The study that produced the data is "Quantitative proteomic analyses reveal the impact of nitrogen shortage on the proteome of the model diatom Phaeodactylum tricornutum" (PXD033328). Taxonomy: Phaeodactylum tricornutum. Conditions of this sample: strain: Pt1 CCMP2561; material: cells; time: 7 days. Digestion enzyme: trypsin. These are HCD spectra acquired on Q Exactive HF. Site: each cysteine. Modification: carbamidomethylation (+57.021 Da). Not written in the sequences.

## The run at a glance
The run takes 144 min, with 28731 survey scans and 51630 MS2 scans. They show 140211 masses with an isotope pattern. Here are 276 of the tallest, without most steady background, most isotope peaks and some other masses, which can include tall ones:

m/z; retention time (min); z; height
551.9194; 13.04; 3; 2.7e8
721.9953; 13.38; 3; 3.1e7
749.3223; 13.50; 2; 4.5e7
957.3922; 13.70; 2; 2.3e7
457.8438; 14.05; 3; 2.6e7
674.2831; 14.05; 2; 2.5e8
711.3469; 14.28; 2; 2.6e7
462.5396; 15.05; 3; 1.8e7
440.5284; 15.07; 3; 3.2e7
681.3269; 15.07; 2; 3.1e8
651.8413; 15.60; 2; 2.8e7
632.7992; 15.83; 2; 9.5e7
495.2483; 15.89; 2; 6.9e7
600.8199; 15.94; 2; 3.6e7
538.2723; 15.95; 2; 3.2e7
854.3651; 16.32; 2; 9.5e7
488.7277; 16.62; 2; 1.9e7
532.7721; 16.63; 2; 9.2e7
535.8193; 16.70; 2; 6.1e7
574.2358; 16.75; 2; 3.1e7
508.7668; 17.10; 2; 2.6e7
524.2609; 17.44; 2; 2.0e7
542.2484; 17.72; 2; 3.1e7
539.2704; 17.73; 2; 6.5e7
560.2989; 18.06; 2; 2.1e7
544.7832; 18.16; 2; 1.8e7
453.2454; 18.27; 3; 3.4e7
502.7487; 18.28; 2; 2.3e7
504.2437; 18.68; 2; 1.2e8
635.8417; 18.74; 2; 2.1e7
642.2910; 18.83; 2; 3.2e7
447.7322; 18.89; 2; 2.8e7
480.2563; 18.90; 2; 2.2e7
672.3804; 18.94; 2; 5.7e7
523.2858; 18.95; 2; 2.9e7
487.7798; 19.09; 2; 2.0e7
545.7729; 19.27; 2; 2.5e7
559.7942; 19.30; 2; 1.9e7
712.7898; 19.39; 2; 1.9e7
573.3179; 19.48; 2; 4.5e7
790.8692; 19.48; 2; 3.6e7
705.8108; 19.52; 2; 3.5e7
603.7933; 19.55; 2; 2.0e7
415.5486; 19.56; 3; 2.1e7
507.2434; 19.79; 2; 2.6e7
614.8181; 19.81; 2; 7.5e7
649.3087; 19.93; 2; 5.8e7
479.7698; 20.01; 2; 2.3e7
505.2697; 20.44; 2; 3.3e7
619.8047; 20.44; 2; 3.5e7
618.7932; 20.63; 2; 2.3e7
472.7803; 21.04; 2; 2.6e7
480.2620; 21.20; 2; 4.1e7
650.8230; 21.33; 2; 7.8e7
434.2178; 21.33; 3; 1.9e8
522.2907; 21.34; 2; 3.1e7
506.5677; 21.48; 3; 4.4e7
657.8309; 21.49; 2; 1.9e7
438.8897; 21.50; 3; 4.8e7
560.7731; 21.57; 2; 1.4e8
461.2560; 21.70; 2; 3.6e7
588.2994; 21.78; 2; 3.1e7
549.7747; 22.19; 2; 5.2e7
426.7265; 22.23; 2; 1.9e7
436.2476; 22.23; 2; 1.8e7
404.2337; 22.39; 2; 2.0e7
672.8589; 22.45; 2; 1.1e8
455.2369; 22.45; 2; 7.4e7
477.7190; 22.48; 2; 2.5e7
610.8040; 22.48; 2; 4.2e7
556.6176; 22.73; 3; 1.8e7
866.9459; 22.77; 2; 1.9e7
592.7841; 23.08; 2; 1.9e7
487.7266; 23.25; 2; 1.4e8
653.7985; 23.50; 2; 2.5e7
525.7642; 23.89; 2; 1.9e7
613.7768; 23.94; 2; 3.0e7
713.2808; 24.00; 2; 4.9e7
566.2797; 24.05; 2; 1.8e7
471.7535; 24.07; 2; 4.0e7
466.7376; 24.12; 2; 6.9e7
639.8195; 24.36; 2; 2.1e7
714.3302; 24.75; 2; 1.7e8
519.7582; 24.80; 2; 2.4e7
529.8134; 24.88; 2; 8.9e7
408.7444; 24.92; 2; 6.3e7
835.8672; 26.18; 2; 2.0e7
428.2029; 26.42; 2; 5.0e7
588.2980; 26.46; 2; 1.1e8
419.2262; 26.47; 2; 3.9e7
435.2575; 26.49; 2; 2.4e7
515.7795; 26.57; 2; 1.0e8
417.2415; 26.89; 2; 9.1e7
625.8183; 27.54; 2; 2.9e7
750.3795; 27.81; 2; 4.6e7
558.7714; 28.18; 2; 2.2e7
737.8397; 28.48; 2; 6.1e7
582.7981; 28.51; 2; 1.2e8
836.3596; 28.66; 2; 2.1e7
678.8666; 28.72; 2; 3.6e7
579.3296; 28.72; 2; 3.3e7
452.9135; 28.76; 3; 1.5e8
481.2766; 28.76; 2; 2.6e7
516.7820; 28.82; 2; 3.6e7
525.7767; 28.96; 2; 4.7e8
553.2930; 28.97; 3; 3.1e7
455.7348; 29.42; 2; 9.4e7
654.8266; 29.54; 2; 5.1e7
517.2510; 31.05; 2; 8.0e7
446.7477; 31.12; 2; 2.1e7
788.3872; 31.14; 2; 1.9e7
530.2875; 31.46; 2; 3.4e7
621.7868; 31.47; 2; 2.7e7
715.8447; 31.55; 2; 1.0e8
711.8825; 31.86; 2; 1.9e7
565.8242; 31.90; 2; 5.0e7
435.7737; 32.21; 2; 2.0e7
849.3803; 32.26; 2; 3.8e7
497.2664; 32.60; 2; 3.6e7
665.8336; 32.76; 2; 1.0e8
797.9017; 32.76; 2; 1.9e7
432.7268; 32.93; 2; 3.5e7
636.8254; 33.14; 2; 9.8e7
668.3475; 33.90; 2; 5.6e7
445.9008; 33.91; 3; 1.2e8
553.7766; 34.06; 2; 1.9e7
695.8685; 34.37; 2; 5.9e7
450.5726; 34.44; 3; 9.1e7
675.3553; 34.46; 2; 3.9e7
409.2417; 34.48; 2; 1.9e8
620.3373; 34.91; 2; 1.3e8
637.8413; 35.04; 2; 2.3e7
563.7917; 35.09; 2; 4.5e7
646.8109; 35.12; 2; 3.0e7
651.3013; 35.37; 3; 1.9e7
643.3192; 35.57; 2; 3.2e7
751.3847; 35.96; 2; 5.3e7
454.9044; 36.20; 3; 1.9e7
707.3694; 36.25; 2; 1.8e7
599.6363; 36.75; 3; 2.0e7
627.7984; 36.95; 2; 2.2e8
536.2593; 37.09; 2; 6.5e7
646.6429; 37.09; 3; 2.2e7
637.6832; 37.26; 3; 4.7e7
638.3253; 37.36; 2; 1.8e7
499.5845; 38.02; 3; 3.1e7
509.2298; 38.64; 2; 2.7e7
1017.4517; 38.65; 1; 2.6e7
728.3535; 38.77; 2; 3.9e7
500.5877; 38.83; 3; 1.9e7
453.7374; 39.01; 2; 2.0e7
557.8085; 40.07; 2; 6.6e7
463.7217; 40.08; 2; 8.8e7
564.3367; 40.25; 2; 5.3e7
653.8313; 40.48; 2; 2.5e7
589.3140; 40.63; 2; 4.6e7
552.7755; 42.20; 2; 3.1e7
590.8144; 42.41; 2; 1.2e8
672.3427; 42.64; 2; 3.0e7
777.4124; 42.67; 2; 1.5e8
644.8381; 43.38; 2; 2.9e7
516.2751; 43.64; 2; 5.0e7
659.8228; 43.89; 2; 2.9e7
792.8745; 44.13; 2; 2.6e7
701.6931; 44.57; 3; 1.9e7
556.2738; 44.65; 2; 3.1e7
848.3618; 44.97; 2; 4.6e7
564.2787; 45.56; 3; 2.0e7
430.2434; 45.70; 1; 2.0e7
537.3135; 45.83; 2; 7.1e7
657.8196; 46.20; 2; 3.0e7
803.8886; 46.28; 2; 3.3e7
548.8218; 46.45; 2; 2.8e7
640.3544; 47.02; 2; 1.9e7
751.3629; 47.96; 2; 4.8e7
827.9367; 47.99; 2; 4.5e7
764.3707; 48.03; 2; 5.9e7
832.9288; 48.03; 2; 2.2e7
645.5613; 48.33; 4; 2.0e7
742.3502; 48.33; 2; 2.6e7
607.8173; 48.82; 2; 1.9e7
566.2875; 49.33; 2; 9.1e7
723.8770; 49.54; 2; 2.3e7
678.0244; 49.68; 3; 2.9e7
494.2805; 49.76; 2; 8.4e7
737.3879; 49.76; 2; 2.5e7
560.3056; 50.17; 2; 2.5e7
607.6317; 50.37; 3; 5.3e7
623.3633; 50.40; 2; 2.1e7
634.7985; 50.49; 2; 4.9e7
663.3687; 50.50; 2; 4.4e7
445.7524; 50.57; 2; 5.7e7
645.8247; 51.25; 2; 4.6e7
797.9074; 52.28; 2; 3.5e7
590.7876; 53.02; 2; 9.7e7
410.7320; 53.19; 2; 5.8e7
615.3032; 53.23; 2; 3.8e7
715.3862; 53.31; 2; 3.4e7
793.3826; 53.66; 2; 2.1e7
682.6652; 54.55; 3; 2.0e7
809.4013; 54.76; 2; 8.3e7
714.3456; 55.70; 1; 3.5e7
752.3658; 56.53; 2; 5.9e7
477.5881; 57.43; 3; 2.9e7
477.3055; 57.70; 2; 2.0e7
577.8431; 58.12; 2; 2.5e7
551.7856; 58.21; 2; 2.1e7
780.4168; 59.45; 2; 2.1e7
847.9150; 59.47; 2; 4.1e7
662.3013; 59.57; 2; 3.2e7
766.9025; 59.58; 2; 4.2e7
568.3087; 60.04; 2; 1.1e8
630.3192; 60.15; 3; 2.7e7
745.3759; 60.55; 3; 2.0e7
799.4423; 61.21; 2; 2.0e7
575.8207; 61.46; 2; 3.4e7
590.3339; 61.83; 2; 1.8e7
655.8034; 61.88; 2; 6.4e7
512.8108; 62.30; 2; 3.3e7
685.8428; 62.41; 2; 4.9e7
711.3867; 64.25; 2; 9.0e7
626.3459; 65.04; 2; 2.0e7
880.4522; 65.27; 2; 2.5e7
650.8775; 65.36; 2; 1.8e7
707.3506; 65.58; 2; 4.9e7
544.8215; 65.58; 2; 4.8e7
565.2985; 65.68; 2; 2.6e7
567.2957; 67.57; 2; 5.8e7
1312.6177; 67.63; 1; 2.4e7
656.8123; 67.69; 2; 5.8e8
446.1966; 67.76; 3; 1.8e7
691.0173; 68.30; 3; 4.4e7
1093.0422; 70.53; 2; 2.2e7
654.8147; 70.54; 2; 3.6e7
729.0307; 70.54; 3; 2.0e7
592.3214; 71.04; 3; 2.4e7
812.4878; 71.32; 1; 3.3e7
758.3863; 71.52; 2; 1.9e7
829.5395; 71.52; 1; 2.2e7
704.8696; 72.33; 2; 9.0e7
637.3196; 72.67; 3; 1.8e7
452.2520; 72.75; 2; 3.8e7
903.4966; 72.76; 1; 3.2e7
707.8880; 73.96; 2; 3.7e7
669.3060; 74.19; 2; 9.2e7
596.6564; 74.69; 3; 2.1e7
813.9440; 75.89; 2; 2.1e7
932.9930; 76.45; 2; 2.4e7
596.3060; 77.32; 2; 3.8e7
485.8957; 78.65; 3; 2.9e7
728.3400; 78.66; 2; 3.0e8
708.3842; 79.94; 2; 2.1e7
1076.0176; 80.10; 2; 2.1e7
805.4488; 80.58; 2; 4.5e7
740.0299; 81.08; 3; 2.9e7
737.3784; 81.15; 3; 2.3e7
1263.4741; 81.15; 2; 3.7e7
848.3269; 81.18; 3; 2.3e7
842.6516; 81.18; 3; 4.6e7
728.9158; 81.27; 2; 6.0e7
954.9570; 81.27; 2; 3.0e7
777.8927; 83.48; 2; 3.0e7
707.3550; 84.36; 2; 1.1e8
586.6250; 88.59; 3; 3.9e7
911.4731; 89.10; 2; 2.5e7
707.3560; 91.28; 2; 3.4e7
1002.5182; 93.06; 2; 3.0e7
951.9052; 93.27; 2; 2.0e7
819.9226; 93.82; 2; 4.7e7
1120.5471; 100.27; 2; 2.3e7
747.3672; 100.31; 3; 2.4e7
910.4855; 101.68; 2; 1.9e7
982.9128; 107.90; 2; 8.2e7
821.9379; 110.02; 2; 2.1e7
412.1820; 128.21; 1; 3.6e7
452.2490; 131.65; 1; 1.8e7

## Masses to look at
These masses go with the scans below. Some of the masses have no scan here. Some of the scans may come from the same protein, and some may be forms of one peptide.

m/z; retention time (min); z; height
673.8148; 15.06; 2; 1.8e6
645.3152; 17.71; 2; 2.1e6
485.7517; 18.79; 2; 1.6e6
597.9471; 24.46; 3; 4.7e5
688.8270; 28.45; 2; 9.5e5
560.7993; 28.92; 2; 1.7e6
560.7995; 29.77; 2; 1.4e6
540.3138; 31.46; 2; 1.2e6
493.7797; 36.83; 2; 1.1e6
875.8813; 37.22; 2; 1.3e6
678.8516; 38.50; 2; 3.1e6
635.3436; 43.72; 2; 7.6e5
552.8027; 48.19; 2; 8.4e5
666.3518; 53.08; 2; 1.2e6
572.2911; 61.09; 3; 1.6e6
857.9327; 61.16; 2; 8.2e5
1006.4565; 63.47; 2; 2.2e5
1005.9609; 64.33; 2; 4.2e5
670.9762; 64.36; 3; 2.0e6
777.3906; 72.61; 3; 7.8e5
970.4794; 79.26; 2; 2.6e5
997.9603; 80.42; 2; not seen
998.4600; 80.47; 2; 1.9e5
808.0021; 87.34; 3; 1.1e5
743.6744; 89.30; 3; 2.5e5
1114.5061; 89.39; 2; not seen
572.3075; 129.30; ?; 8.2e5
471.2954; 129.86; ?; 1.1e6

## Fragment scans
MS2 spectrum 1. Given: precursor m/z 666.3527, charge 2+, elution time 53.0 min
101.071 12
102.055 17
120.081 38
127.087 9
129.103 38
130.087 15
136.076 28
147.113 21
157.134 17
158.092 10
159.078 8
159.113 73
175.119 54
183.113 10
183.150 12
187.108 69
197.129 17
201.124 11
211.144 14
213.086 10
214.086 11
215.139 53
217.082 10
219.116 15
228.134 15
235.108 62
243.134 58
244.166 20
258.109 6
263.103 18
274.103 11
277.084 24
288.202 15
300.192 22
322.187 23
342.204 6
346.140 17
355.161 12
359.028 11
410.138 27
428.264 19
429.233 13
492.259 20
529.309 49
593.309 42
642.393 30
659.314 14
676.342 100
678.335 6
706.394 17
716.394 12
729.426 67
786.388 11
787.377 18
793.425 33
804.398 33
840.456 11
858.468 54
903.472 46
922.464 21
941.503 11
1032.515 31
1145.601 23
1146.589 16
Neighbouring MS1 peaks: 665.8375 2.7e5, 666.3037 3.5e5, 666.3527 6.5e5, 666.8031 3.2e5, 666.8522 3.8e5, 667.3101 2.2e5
Suggested sequence: SVLEVQPQEFR
Certainty: very strong
Close rivals: -
From: NAD(P)-binding protein (PTTT1_LOCUS8680, A0A8J9SQ72)
Peak identities:
101.07  Imm-Q
102.06  Imm-E
120.08  Imm-F
158.09  y1-NH3
159.11  a2
175.12  y1
187.11  b2
300.19  b3
322.19  y2
342.20  int(VLE)
355.16  int(PQE)
429.23  b4
659.31  y5-NH3
676.34  y5
786.39  y6-H2O
787.38  y6-NH3
804.40  y6
903.47  y7
1032.52  y8
1145.60  y9

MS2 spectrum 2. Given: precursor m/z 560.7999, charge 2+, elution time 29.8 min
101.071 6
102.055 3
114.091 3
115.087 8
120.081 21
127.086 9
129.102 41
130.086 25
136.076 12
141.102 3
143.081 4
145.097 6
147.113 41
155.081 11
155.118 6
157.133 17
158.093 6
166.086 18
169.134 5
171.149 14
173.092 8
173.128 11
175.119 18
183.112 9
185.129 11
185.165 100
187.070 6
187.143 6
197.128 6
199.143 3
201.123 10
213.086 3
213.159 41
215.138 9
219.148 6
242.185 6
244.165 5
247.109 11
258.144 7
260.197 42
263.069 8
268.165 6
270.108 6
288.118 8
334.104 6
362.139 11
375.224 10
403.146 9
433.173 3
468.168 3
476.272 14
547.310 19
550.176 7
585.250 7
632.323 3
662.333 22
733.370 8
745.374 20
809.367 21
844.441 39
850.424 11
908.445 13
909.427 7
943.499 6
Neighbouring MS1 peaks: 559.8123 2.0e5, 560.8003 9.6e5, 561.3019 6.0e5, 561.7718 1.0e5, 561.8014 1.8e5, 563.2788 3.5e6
Suggested sequence: IVVM[+15.9949]DATDLK
Certainty: very strong
Close rivals: -
From: CMP/dCMP-type deaminase domain-containing protein (PHATRDRAFT_46623, B7G1W7)
Peak identities:
129.10  y1-H2O
130.09  y1-NH3
145.10  int(AT-CO)
147.11  y1
155.08  int(AT-H2O)
171.15  int(VV-CO)
173.09  int(AT)
185.17  a2
187.07  int(DA)
199.14  int(VV)
213.16  b2
242.19  y2-H2O
247.11  int(VM[+15.9949])
260.20  y2
263.07  int(M[+15.9949]D)
270.11  int(DAT-H2O)
288.12  int(DAT)
334.10  int(M[+15.9949]DA)
362.14  int(VM[+15.9949]D)
375.22  y3
403.15  int(DATD)
433.17  int(VM[+15.9949]DA)
476.27  y4
547.31  y5
662.33  y6
745.37  y7-CH4SO
809.37  y7
844.44  y8-CH4SO
908.45  y8

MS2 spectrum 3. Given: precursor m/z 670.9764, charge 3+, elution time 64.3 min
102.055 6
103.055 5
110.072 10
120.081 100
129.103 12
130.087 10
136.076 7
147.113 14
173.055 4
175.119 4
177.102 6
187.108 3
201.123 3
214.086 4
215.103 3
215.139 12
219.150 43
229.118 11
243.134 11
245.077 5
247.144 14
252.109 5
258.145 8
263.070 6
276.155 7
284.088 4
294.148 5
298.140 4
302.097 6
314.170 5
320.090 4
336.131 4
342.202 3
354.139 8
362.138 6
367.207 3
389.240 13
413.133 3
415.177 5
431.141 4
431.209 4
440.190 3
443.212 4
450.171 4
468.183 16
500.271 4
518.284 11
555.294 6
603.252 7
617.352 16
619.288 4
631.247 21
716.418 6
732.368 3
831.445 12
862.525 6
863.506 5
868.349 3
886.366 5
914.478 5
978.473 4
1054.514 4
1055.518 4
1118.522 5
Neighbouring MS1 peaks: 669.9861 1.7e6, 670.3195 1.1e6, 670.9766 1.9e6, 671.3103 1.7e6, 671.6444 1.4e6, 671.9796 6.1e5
Suggested sequence: TDHNYPTGFM[+15.9949]DVVELEK
Certainty: very strong
Close rivals: -
From: 40S ribosomal protein S4 (PHATRDRAFT_17324, B7FNY3)
Peak identities:
102.06  Imm-E
110.07  Imm-H
120.08  Imm-F
129.10  y1-H2O
130.09  y1-NH3
136.08  Imm-Y
147.11  y1
187.11  int(DV-CO)
201.12  int(VE-CO)
215.10  int(DV)
215.14  int(EL-CO)
229.12  int(VE)
243.13  int(EL)
252.11  int(HN)
258.15  y2-H2O
263.07  int(M[+15.9949]D)
276.16  y2
314.17  int(DVV)
336.13  b3-H2O
342.20  int(VEL)
354.14  b3
362.14  int(M[+15.9949]DV)
389.24  y3
415.18  b7^2+
440.19  a4
443.21  int(DVVE)
450.17  b4-H2O
468.18  b4
500.27  y4-H2O
518.28  y4
603.25  a5
617.35  y5
631.25  b5
716.42  y6
831.45  y7
868.35  b8-H2O
886.37  b8
914.48  y8-CH4SO
978.47  y8

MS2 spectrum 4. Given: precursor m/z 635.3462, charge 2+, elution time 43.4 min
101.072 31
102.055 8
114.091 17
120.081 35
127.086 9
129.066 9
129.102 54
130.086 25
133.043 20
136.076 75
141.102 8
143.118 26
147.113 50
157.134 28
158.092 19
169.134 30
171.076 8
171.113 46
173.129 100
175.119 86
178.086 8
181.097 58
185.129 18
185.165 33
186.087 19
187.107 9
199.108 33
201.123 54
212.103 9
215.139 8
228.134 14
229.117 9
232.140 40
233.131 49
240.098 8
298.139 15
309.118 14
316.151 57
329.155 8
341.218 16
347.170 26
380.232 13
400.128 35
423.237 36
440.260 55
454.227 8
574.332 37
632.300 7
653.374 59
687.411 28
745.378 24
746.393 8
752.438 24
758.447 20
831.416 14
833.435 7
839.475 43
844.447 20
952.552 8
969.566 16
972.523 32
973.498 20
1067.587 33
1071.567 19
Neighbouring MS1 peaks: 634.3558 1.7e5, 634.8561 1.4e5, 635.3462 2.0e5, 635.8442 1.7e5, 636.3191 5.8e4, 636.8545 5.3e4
Suggested sequence: PTVGAVLVADDGR
Certainty: very strong
Close rivals: -
From: CMP/dCMP-type deaminase domain-containing protein (PHATRDRAFT_46623, B7G1W7)
Peak identities:
158.09  y1-NH3
171.11  a2
175.12  y1
181.10  b2-H2O
199.11  b2
228.13  int(VGA)
232.14  y2
329.16  y3-H2O
341.22  int(GAVL)
347.17  y3
632.30  y6
745.38  y7
844.45  y8
972.52  y10
1071.57  y11

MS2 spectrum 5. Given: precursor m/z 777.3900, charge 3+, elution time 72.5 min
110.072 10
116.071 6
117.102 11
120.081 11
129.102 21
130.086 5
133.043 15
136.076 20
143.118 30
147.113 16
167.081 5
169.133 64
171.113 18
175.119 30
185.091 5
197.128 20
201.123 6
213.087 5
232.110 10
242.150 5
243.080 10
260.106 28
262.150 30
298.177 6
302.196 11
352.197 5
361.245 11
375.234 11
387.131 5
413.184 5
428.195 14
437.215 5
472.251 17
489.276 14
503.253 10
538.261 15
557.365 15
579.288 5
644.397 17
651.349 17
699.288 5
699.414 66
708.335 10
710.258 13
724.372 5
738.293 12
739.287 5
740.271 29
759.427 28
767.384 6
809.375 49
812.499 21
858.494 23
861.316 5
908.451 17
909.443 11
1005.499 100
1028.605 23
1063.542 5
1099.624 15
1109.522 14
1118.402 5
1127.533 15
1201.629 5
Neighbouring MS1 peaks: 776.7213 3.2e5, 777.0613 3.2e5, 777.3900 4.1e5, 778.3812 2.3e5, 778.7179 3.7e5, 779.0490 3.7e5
Suggested sequence: EM[+15.9949]TVLTHIADPVPVTEEQFR as its M+2 isotope
Certainty: strong
Close rivals: -
From: CMP/dCMP-type deaminase domain-containing protein (PHATRDRAFT_46623, B7G1W7)
Peak identities:
110.07  Imm-H
120.08  Imm-F
175.12  y1
213.09  b2-CH4SO
298.18  int(PVT)
352.20  int(LTH)
437.22  int(HIAD)
503.25  y8^2+
579.29  y4
708.34  y5
809.38  y6
908.45  y7
1005.50  y8
1063.54  b10-CH4SO
1109.52  b10-H2O
1127.53  b10
1201.63  y10

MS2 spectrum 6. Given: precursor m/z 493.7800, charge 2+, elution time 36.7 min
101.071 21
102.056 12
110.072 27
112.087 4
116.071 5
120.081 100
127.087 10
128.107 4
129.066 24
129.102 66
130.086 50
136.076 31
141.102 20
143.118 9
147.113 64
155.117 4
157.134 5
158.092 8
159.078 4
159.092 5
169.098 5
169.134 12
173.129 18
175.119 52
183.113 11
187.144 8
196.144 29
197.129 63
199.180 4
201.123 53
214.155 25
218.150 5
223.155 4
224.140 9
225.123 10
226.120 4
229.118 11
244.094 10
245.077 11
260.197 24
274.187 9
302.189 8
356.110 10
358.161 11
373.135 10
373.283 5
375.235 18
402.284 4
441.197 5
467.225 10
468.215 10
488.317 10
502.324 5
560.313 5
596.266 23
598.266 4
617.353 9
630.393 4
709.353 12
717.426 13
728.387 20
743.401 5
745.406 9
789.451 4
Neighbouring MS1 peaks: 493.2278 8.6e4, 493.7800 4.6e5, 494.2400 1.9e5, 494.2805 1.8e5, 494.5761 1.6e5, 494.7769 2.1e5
Suggested sequence: QIQDELLK
Certainty: very strong
Close rivals: -
From: CMP/dCMP-type deaminase domain-containing protein (PHATRDRAFT_46623, B7G1W7)
Peak identities:
101.07  a1
102.06  Imm-E
129.10  y1-H2O
130.09  y1-NH3
147.11  y1
214.16  a2
224.14  b2-H2O
225.12  b2-NH3
260.20  y2
358.16  int(DEL)
373.14  int(QDE)
373.28  y3
467.23  b4-H2O
468.22  b4-NH3
502.32  y4
596.27  b5-H2O
617.35  y5
709.35  b6-H2O
728.39  y6-NH3
745.41  y6

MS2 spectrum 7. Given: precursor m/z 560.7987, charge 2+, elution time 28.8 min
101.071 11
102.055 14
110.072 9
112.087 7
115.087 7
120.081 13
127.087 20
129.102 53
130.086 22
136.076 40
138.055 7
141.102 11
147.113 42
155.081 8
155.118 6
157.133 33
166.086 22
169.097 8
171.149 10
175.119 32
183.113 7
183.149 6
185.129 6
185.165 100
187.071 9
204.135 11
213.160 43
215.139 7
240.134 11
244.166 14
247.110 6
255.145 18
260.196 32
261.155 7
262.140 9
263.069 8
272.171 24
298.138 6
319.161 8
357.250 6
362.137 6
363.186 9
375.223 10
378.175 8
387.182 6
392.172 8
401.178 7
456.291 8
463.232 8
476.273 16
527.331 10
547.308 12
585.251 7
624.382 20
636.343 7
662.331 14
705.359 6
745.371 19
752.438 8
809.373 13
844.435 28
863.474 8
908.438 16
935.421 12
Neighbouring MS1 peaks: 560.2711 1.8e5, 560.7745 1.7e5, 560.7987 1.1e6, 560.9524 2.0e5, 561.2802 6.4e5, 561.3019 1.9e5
Same precursor as scan 2. Shared peaks include that scan's y1, y2, y3, y4, y5, y6, y7 and y8.
Suggested sequence: IVVM[+15.9949]DATDLK
Certainty: very strong
Close rivals: -
From: CMP/dCMP-type deaminase domain-containing protein (PHATRDRAFT_46623, B7G1W7)
Peak identities:
129.10  y1-H2O
130.09  y1-NH3
147.11  y1
185.17  a2
213.16  b2
260.20  y2
362.14  int(VM[+15.9949]D)
375.22  y3
476.27  y4
547.31  y5
662.33  y6
745.37  y7-CH4SO
809.37  y7
844.44  y8-CH4SO
908.44  y8

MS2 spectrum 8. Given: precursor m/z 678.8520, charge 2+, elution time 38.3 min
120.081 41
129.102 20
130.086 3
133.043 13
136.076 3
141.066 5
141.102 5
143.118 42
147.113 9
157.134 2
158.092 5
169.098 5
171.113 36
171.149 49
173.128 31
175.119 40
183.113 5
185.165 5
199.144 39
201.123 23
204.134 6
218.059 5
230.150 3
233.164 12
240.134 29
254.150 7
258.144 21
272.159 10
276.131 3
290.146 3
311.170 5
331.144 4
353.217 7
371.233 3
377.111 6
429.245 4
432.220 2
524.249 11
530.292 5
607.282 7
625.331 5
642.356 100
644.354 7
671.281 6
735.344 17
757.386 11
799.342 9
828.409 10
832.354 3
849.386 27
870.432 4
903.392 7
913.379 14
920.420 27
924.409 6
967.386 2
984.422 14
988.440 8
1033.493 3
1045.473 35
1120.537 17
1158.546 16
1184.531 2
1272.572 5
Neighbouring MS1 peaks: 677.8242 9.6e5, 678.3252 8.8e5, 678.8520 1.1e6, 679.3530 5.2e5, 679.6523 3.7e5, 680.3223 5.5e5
Suggested sequence: VVIGCADPIQER
Certainty: very strong
Close rivals: -
From: CMP/dCMP-type deaminase domain-containing protein (PHATRDRAFT_46623, B7G1W7)
Peak identities:
133.04  Imm-C(cam)
158.09  y1-NH3
171.15  a2
175.12  y1
199.14  b2
331.14  int(IGC)
432.22  y3
625.33  y5-NH3
642.36  y5
757.39  y6
1045.47  y9
1158.55  y10

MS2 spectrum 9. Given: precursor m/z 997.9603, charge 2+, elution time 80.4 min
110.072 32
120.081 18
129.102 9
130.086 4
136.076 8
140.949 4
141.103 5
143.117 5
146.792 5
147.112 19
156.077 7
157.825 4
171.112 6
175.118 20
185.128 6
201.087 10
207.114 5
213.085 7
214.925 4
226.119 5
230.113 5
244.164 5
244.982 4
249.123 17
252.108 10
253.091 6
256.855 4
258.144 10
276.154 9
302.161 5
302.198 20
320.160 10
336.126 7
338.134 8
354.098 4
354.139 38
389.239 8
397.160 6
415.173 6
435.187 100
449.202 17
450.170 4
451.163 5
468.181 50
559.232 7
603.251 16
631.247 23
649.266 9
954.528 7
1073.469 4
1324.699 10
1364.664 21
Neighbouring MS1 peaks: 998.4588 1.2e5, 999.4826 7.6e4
Compared with scan 3, this peptide measures about 16.00 Da lighter. Shared peaks include scan 3's b3, b4, b5, y1, y2 and y3.
Suggested sequence: TDHNYPTGFMDVVELEK
Certainty: strong
Close rivals: -
From: 40S ribosomal protein S4 (PHATRDRAFT_17324, B7FNY3)
Peak identities:
110.07  Imm-H
120.08  Imm-F
129.10  y1-H2O
130.09  y1-NH3
136.08  Imm-Y
147.11  y1
252.11  int(HN)
253.09  int(DH)
258.14  y2-H2O
276.15  y2
336.13  b3-H2O
354.14  b3
389.24  y3
415.17  int(HNY)
450.17  b4-H2O
451.16  int(GFMD)
468.18  b4
603.25  a5
631.25  b5
649.27  int(PTGFMD)
1364.66  y12

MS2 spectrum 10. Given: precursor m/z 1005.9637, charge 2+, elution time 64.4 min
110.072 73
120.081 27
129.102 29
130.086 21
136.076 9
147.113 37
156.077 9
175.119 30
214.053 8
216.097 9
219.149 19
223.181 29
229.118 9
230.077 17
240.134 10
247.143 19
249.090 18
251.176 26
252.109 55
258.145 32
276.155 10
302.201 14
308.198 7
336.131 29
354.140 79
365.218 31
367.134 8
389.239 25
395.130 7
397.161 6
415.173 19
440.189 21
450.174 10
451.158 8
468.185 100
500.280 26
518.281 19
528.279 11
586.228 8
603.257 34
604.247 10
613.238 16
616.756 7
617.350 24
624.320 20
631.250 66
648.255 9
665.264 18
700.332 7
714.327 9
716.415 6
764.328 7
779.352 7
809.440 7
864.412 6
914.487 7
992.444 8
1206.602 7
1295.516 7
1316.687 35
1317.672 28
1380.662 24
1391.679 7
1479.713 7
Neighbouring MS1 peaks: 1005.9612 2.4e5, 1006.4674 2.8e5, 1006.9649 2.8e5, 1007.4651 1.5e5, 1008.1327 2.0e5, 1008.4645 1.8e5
Same neutral mass as scan 3, in a different charge state and at about the same time. Recurring here: scan 3's b4, b5, y1, y2, y3, y4, y5 and y6.
Suggested sequence: TDHNYPTGFM[+15.9949]DVVELEK
Certainty: very strong
Close rivals: -
From: 40S ribosomal protein S4 (PHATRDRAFT_17324, B7FNY3)
Peak identities:
110.07  Imm-H
120.08  Imm-F
129.10  y1-H2O
130.09  y1-NH3
136.08  Imm-Y
147.11  y1
229.12  int(VE)
252.11  int(HN)
258.15  y2-H2O
276.16  y2
336.13  b3-H2O
354.14  b3
367.13  int(DHN)
389.24  y3
415.17  int(HNY)
440.19  a4
450.17  b4-H2O
451.16  b4-NH3
468.19  b4
500.28  y4-H2O
518.28  y4
603.26  a5
613.24  b5-H2O
617.35  y5
631.25  b5
648.26  b11^2+
665.26  int(PTGFM[+15.9949]D)
716.42  y6
914.49  y8-CH4SO
1295.52  b11
1380.66  y12

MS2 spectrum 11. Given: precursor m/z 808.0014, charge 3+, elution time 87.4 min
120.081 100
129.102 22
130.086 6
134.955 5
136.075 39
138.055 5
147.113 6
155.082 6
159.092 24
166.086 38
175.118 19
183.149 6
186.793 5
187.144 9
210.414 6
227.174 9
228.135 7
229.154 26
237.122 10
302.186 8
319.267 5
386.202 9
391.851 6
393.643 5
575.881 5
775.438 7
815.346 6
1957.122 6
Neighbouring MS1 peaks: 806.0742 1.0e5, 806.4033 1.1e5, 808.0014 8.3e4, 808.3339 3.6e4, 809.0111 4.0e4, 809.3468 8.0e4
Suggested sequence: none found

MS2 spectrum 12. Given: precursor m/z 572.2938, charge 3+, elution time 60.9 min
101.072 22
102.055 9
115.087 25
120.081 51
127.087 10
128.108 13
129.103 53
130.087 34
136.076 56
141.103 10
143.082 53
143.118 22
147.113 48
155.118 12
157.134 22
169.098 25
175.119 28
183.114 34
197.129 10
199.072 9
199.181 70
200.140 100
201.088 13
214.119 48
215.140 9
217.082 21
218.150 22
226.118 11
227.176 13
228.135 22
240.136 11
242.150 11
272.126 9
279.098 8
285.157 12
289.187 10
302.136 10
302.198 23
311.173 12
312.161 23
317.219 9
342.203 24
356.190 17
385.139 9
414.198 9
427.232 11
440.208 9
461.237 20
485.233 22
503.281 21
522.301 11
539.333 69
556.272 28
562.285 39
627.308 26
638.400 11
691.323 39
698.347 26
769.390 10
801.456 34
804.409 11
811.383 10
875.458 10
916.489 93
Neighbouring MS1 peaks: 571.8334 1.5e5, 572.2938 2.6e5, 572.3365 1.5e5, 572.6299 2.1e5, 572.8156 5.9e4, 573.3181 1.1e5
Suggested sequence: AAAEAAAAAAAAIETGDAAK
Certainty: very strong
Close rivals: -
From: CMP/dCMP-type deaminase domain-containing protein (PHATRDRAFT_46623, B7G1W7)
Peak identities:
102.06  Imm-E
115.09  a2
129.10  y1-H2O
130.09  y1-NH3
143.08  b2
147.11  y1
200.14  y2-H2O
214.12  b3
218.15  y2
272.13  int(AAE)
285.16  int(AAAA)
289.19  y3
414.20  b5
461.24  y5
485.23  b6
556.27  b7
562.29  y6
627.31  b8
691.32  y7
698.35  b9
769.39  b10
804.41  y8
875.46  y9
Looks chimeric with: IIDYVPIGPR/2 at m/z 571.83, with y1 175.12, b2 227.18, b3 342.20, y5 539.33, y6 638.40, y8 916.49

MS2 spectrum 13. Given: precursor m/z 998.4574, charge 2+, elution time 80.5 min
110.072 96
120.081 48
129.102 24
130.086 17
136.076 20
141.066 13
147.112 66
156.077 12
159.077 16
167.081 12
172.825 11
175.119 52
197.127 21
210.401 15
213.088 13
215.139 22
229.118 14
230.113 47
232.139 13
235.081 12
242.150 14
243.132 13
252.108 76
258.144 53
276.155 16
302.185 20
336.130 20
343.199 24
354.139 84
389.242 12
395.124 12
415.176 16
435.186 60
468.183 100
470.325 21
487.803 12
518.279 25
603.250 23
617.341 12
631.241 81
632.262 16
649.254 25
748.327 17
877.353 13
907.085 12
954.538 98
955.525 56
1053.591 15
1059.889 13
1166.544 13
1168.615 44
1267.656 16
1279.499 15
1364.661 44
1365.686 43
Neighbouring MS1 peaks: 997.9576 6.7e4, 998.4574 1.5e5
Suggested sequence: TDHNYPTGFMDVVELEK as its M+1 isotope
Certainty: very strong
Close rivals: -
From: 40S ribosomal protein S4 (PHATRDRAFT_17324, B7FNY3)
Peak identities:
110.07  Imm-H
120.08  Imm-F
129.10  y1-H2O
130.09  y1-NH3
136.08  Imm-Y
141.07  int(TG-H2O)
147.11  y1
159.08  int(TG)
215.14  int(EL-CO)
229.12  int(VE)
243.13  int(EL)
252.11  int(HN)
258.14  y2-H2O
276.16  y2
336.13  b3-H2O
354.14  b3
389.24  y3
468.18  b4
518.28  y4
603.25  a5
617.34  y5
631.24  b5
1279.50  b11
1364.66  y12

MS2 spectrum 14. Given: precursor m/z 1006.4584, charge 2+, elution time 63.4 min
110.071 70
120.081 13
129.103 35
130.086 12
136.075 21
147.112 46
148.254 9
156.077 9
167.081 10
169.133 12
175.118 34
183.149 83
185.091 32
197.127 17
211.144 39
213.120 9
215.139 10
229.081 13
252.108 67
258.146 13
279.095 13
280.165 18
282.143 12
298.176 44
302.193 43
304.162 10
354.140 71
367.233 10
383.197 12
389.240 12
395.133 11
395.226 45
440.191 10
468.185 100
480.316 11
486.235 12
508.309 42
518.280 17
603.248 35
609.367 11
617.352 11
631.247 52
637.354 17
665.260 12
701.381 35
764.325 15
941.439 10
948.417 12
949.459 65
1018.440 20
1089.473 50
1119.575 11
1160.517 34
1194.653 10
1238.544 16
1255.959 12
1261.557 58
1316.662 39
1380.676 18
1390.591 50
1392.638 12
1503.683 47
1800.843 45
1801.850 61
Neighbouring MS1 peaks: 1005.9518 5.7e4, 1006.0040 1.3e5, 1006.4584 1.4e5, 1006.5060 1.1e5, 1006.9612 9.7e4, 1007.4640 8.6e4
Suggested sequence: TDHNYPTGFM[+15.9949]DVVELEK as its M+1 isotope
Certainty: strong
Close rivals: -
From: 40S ribosomal protein S4 (PHATRDRAFT_17324, B7FNY3)
Peak identities:
110.07  Imm-H
120.08  Imm-F
129.10  y1-H2O
130.09  y1-NH3
136.08  Imm-Y
147.11  y1
258.15  y2-H2O
354.14  b3
389.24  y3
440.19  a4
468.19  b4
518.28  y4
617.35  y5
631.25  b5
665.26  int(PTGFM[+15.9949]D)
1380.68  y12

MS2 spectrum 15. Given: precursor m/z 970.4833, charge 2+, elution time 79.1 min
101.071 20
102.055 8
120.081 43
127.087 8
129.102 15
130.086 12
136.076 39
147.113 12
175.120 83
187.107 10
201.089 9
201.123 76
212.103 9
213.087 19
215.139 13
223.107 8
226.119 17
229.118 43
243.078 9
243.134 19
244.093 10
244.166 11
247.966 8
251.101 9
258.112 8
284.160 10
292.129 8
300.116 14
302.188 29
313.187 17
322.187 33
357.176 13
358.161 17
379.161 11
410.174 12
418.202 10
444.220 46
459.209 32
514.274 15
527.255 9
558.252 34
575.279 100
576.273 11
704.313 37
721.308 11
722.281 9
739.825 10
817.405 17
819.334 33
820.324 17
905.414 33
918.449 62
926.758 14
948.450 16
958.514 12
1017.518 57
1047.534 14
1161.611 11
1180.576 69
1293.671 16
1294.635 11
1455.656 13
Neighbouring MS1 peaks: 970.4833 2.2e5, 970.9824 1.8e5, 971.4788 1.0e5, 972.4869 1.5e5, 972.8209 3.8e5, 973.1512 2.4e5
Suggested sequence: DLETSTLYVTLEPSSER
Certainty: very strong
Close rivals: -
From: CMP/dCMP-type deaminase domain-containing protein (PHATRDRAFT_46623, B7G1W7)
Peak identities:
102.06  Imm-E
136.08  Imm-Y
175.12  y1
201.12  a2
215.14  int(TL)
229.12  b2
243.13  int(LE)
358.16  b3
459.21  b4
558.25  y5-NH3
575.28  y5
704.31  y6
817.41  y7
905.41  b8-H2O
918.45  y8
1017.52  y9
1180.58  y10
1293.67  y11

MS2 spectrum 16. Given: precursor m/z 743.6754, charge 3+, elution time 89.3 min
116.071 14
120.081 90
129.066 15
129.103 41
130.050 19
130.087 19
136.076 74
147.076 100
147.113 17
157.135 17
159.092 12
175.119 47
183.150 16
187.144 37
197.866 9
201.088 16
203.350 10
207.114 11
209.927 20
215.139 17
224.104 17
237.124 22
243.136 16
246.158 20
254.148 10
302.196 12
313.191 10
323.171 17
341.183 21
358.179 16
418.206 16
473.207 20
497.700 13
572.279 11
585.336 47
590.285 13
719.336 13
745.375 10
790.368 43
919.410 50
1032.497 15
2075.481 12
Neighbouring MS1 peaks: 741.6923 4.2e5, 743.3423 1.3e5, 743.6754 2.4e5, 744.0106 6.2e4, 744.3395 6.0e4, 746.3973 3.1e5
Suggested sequence: QDEEYM[+15.9949]LSAILEAETAGGER as its M+1 isotope
Certainty: strong
Close rivals: -
From: CMP/dCMP-type deaminase domain-containing protein (PHATRDRAFT_46623, B7G1W7)
Peak identities:
136.08  Imm-Y
175.12  y1
418.21  y4
572.28  y6-H2O
590.29  y6
719.34  y7
790.37  y8
919.41  y9
1032.50  y10

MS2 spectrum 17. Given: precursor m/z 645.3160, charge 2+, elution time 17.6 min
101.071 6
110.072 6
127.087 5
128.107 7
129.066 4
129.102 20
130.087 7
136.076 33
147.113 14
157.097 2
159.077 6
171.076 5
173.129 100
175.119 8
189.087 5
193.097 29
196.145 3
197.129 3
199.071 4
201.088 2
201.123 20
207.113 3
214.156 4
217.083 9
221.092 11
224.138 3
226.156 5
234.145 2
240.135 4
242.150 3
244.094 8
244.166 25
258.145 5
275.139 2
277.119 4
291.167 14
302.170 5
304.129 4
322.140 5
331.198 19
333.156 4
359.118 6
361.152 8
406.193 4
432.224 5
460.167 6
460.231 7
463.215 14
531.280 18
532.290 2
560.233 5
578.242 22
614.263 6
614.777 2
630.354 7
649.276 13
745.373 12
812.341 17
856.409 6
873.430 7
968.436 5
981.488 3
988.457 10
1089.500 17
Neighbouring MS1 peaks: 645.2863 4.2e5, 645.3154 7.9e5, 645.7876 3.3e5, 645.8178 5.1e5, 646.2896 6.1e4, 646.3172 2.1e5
Suggested sequence: SITDQDVAESPK
Certainty: very strong
Close rivals: -
From: NAD(P)-binding protein (PTTT1_LOCUS8680, A0A8J9SQ72)
Peak identities:
101.07  Imm-Q
129.10  y1-H2O
130.09  y1-NH3
147.11  y1
173.13  a2
189.09  int(TD-CO)
199.07  int(TD-H2O)
201.09  int(AE)
201.12  b2
217.08  int(TD)
226.16  y2-H2O
244.09  int(DQ)
244.17  y2
302.17  b3
331.20  y3
359.12  int(DQD)
460.17  int(TDQD)
531.28  y5
745.37  y7
856.41  y8-NH3
873.43  y8
988.46  y9
1089.50  y10

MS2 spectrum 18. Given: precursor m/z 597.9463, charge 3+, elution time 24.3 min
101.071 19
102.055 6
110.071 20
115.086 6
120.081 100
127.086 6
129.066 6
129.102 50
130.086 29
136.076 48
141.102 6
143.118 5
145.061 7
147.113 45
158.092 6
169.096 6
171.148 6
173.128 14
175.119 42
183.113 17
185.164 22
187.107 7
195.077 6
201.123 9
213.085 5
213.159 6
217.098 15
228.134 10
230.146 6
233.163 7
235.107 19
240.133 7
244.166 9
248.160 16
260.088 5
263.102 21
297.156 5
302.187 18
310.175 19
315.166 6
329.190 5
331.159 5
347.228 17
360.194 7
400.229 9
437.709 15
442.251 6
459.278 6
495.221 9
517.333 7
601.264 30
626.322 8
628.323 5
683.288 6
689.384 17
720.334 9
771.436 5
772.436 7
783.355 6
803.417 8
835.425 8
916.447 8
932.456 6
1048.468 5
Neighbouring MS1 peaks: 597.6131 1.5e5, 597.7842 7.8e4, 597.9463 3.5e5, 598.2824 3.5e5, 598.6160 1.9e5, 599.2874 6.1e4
Suggested sequence: GAVSLYPDDNEGDQRR
Certainty: very strong
Close rivals: -
From: Glutathione S-transferase (PTTT1_LOCUS30296, A0A8J9X8A4)
Peak identities:
101.07  a2
102.06  Imm-E
129.07  b2
136.08  Imm-Y
158.09  y1-NH3
175.12  y1
228.13  b3
297.16  b4-H2O
315.17  b4
437.71  y7^2+
442.25  y3-NH3
459.28  y3
495.22  y8^2+
601.26  y10^2+

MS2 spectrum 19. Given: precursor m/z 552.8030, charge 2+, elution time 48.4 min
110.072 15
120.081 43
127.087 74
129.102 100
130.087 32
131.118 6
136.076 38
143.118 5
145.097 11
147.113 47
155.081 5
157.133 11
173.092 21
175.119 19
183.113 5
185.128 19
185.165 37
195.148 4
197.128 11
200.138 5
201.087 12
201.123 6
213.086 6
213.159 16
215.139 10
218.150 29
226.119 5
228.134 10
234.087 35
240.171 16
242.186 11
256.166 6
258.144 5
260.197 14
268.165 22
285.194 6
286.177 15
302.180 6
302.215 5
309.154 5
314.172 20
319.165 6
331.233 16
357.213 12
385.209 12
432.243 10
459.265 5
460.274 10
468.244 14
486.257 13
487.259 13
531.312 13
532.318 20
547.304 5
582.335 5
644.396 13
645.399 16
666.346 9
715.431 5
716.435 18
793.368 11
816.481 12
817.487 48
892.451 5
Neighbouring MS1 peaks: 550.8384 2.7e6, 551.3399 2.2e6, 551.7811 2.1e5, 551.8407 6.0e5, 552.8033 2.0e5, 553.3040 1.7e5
Relative to scan 7, this peptide measures about 15.99 Da lighter. Shared peaks include scan 7's b2, y1, y2 and y5. Shifted by that mass: that scan's y7 to 793.37, y8 to 892.45.
Suggested sequence: IVVMDATDLK
Certainty: very strong
Close rivals: -
From: CMP/dCMP-type deaminase domain-containing protein (PHATRDRAFT_46623, B7G1W7)
Peak identities:
129.10  y1-H2O
130.09  y1-NH3
147.11  y1
185.17  a2
195.15  b2-H2O
213.16  b2
242.19  y2-H2O
260.20  y2
357.21  y3-H2O
487.26  y9-H2O^2+
547.30  y5
793.37  y7
892.45  y8

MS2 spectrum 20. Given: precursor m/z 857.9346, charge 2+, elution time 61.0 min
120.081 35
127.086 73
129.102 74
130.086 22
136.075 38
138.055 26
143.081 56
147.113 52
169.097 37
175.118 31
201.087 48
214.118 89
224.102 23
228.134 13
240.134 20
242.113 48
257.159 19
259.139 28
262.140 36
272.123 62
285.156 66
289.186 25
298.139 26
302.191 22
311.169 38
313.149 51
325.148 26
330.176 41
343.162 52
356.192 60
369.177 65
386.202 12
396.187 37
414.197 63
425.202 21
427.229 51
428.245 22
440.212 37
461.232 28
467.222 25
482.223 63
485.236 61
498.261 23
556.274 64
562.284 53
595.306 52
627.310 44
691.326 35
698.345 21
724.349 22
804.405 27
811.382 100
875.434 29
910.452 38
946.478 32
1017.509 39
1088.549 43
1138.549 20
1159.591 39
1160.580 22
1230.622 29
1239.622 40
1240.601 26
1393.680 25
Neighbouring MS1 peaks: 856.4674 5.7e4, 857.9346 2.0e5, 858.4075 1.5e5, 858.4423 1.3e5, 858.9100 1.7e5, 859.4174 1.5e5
The same neutral mass as scan 12, in a different charge state and at about the same time. Shared peaks include scan 12's b8, b9, y1, y3, y5, y6, y7 and y8.
Suggested sequence: AAAEAAAAAAAAIETGDAAK
Certainty: very strong
Close rivals: -
From: CMP/dCMP-type deaminase domain-containing protein (PHATRDRAFT_46623, B7G1W7)
Peak identities:
129.10  y1-H2O
130.09  y1-NH3
143.08  b2
147.11  y1
214.12  b3
272.12  int(AAE)
285.16  int(AAAA)
289.19  y3
325.15  b4-H2O
343.16  b4
386.20  y4-H2O
396.19  b5-H2O
414.20  b5
461.23  y5
467.22  b6-H2O
485.24  b6
556.27  b7
562.28  y6
627.31  b8
691.33  y7
698.35  b9
804.41  y8
875.43  y9
946.48  y10
1017.51  y11
1088.55  y12
1159.59  y13
1230.62  y14

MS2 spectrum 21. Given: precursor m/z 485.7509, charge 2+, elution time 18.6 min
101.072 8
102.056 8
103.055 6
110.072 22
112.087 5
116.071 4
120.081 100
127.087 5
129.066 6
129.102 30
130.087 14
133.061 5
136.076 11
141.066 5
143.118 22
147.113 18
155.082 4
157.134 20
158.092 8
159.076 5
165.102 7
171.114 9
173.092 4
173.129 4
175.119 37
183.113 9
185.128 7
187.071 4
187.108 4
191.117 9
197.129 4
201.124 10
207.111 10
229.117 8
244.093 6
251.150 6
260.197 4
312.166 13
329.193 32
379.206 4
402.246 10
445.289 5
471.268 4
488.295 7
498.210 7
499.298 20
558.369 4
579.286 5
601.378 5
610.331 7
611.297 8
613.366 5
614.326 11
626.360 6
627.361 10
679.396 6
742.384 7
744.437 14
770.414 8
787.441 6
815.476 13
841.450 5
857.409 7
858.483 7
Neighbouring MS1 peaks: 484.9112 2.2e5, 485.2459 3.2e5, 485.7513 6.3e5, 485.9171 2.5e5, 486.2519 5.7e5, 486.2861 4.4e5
Suggested sequence: LDDQGIPGR
Certainty: very strong
Close rivals: -
From: NAD(P)-binding protein (PTTT1_LOCUS8680, A0A8J9SQ72)
Peak identities:
101.07  Imm-Q
112.09  Imm-R-NH3
158.09  y1-NH3
175.12  y1
201.12  a2
229.12  b2
312.17  y3-NH3
329.19  y3
499.30  y5
610.33  y6-NH3
627.36  y6
742.38  y7
857.41  y8

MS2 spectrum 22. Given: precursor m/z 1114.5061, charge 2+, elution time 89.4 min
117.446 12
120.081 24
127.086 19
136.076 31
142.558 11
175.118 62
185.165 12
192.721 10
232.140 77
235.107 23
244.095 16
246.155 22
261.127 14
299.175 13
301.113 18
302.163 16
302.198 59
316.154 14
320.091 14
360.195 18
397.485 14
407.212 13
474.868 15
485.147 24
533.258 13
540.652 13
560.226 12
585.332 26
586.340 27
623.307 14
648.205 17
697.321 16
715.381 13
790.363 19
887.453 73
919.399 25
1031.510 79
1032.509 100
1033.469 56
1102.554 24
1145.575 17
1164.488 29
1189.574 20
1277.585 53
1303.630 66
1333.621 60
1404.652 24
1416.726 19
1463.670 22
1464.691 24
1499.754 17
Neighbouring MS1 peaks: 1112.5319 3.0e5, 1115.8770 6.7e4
Suggested sequence: QDEEYM[+15.9949]LSAILEAETAGGER
Certainty: strong
Close rivals: -
From: CMP/dCMP-type deaminase domain-containing protein (PHATRDRAFT_46623, B7G1W7)
Peak identities:
136.08  Imm-Y
175.12  y1
244.10  b2
485.15  b4-NH3
648.21  b5-NH3
790.36  y8
919.40  y9
1032.51  y10
1145.58  y11
1303.63  y13
1416.73  y14
1499.75  y15-CH4SO

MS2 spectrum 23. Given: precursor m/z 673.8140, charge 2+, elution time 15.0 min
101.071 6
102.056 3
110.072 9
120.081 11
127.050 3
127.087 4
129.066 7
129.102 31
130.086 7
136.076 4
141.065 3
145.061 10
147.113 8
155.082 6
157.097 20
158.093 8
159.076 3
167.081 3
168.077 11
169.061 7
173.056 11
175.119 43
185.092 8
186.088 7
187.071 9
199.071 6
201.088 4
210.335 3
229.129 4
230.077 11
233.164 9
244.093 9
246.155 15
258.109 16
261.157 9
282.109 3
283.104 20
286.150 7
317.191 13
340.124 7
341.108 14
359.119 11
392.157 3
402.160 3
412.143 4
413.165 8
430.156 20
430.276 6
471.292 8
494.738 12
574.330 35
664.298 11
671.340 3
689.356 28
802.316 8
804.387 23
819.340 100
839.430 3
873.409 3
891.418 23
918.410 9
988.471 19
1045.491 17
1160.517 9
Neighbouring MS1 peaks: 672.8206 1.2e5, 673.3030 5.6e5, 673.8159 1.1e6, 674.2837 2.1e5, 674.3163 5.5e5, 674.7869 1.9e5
Suggested sequence: QGN[+0.9840]GPSDDGSLAAR as its M+1 isotope
Certainty: weak
Close rivals: QGNGPSDDGSLAAR as its M+2 isotope (very weak)
The 1 Da shift has two readings: isotope or deamidation.
From: CMP/dCMP-type deaminase domain-containing protein (PHATRDRAFT_46623, B7G1W7)
Peak identities (best match):
101.07  a1
127.05  int(GS-H2O)
127.09  int(GP-CO)
145.06  int(GS)
155.08  int(GP)
157.10  int(PS-CO)
158.09  a2
167.08  int(PS-H2O)
168.08  b2-H2O
169.06  b2-NH3
173.06  int(GN[+0.9840])
175.12  y1
185.09  int(PS)
186.09  b2
229.13  y2-NH3
230.08  int(GN[+0.9840]G)
246.16  y2
283.10  b3-H2O
317.19  y3
340.12  b4-H2O
341.11  b4-NH3
430.28  y4
494.74  y10^2+
574.33  y6
664.30  parent-H2O^2+
671.34  y7-H2O
689.36  y7
804.39  y8
873.41  y9-H2O
891.42  y9
988.47  y10
1045.49  y11
1160.52  y12

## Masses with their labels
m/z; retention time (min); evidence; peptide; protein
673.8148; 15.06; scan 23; QGN[+0.9840]GPSDDGSLAAR as its M+1 isotope (uncertain); CMP/dCMP-type deaminase domain-containing protein (B7G1W7)
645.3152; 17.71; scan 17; SITDQDVAESPK; NAD(P)-binding protein (A0A8J9SQ72)
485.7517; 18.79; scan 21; LDDQGIPGR; NAD(P)-binding protein (A0A8J9SQ72)
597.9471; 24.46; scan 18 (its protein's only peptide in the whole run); GAVSLYPDDNEGDQRR; Glutathione S-transferase (A0A8J9X8A4) (rests on one peptide)
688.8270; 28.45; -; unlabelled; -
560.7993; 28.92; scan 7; IVVM[+15.9949]DATDLK; CMP/dCMP-type deaminase domain-containing protein (B7G1W7)
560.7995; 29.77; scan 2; IVVM[+15.9949]DATDLK; CMP/dCMP-type deaminase domain-containing protein (B7G1W7)
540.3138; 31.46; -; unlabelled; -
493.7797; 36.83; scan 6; QIQDELLK; CMP/dCMP-type deaminase domain-containing protein (B7G1W7)
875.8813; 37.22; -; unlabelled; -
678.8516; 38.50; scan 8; VVIGCADPIQER; CMP/dCMP-type deaminase domain-containing protein (B7G1W7)
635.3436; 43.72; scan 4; PTVGAVLVADDGR; CMP/dCMP-type deaminase domain-containing protein (B7G1W7)
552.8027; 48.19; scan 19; IVVMDATDLK; CMP/dCMP-type deaminase domain-containing protein (B7G1W7)
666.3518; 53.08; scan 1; SVLEVQPQEFR; NAD(P)-binding protein (A0A8J9SQ72)
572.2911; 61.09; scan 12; AAAEAAAAAAAAIETGDAAK; CMP/dCMP-type deaminase domain-containing protein (B7G1W7)
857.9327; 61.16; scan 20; AAAEAAAAAAAAIETGDAAK; CMP/dCMP-type deaminase domain-containing protein (B7G1W7)
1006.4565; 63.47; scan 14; TDHNYPTGFM[+15.9949]DVVELEK as its M+1 isotope; 40S ribosomal protein S4 (B7FNY3)
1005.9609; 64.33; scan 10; TDHNYPTGFM[+15.9949]DVVELEK; 40S ribosomal protein S4 (B7FNY3)
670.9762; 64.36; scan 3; TDHNYPTGFM[+15.9949]DVVELEK; 40S ribosomal protein S4 (B7FNY3)
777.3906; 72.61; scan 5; EM[+15.9949]TVLTHIADPVPVTEEQFR as its M+2 isotope; CMP/dCMP-type deaminase domain-containing protein (B7G1W7)
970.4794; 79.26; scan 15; DLETSTLYVTLEPSSER; CMP/dCMP-type deaminase domain-containing protein (B7G1W7)
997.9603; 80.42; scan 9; TDHNYPTGFMDVVELEK; 40S ribosomal protein S4 (B7FNY3)
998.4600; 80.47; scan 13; TDHNYPTGFMDVVELEK as its M+1 isotope; 40S ribosomal protein S4 (B7FNY3)
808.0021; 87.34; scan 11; unlabelled; -
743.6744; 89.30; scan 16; QDEEYM[+15.9949]LSAILEAETAGGER as its M+1 isotope; CMP/dCMP-type deaminase domain-containing protein (B7G1W7)
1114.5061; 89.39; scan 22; QDEEYM[+15.9949]LSAILEAETAGGER; CMP/dCMP-type deaminase domain-containing protein (B7G1W7)
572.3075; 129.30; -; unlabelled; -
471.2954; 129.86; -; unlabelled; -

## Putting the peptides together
- Scans 1, 17 and 21: 3 peptides of NAD(P)-binding protein (PTTT1_LOCUS8680, A0A8J9SQ72). These scans cover residues 53-64, 114-124 and 148-156 of its 308 residues.
- Scans 2, 4, 5, 6, 7, 8, 12, 15, 16, 19, 20, 22 and 23: 9 peptides of CMP/dCMP-type deaminase domain-containing protein (PHATRDRAFT_46623, B7G1W7). These scans cover residues 78-117, 126-138, 182-198, 218-229, 384-397, 418-427, 481-500 and 518-525 of its 693 residues.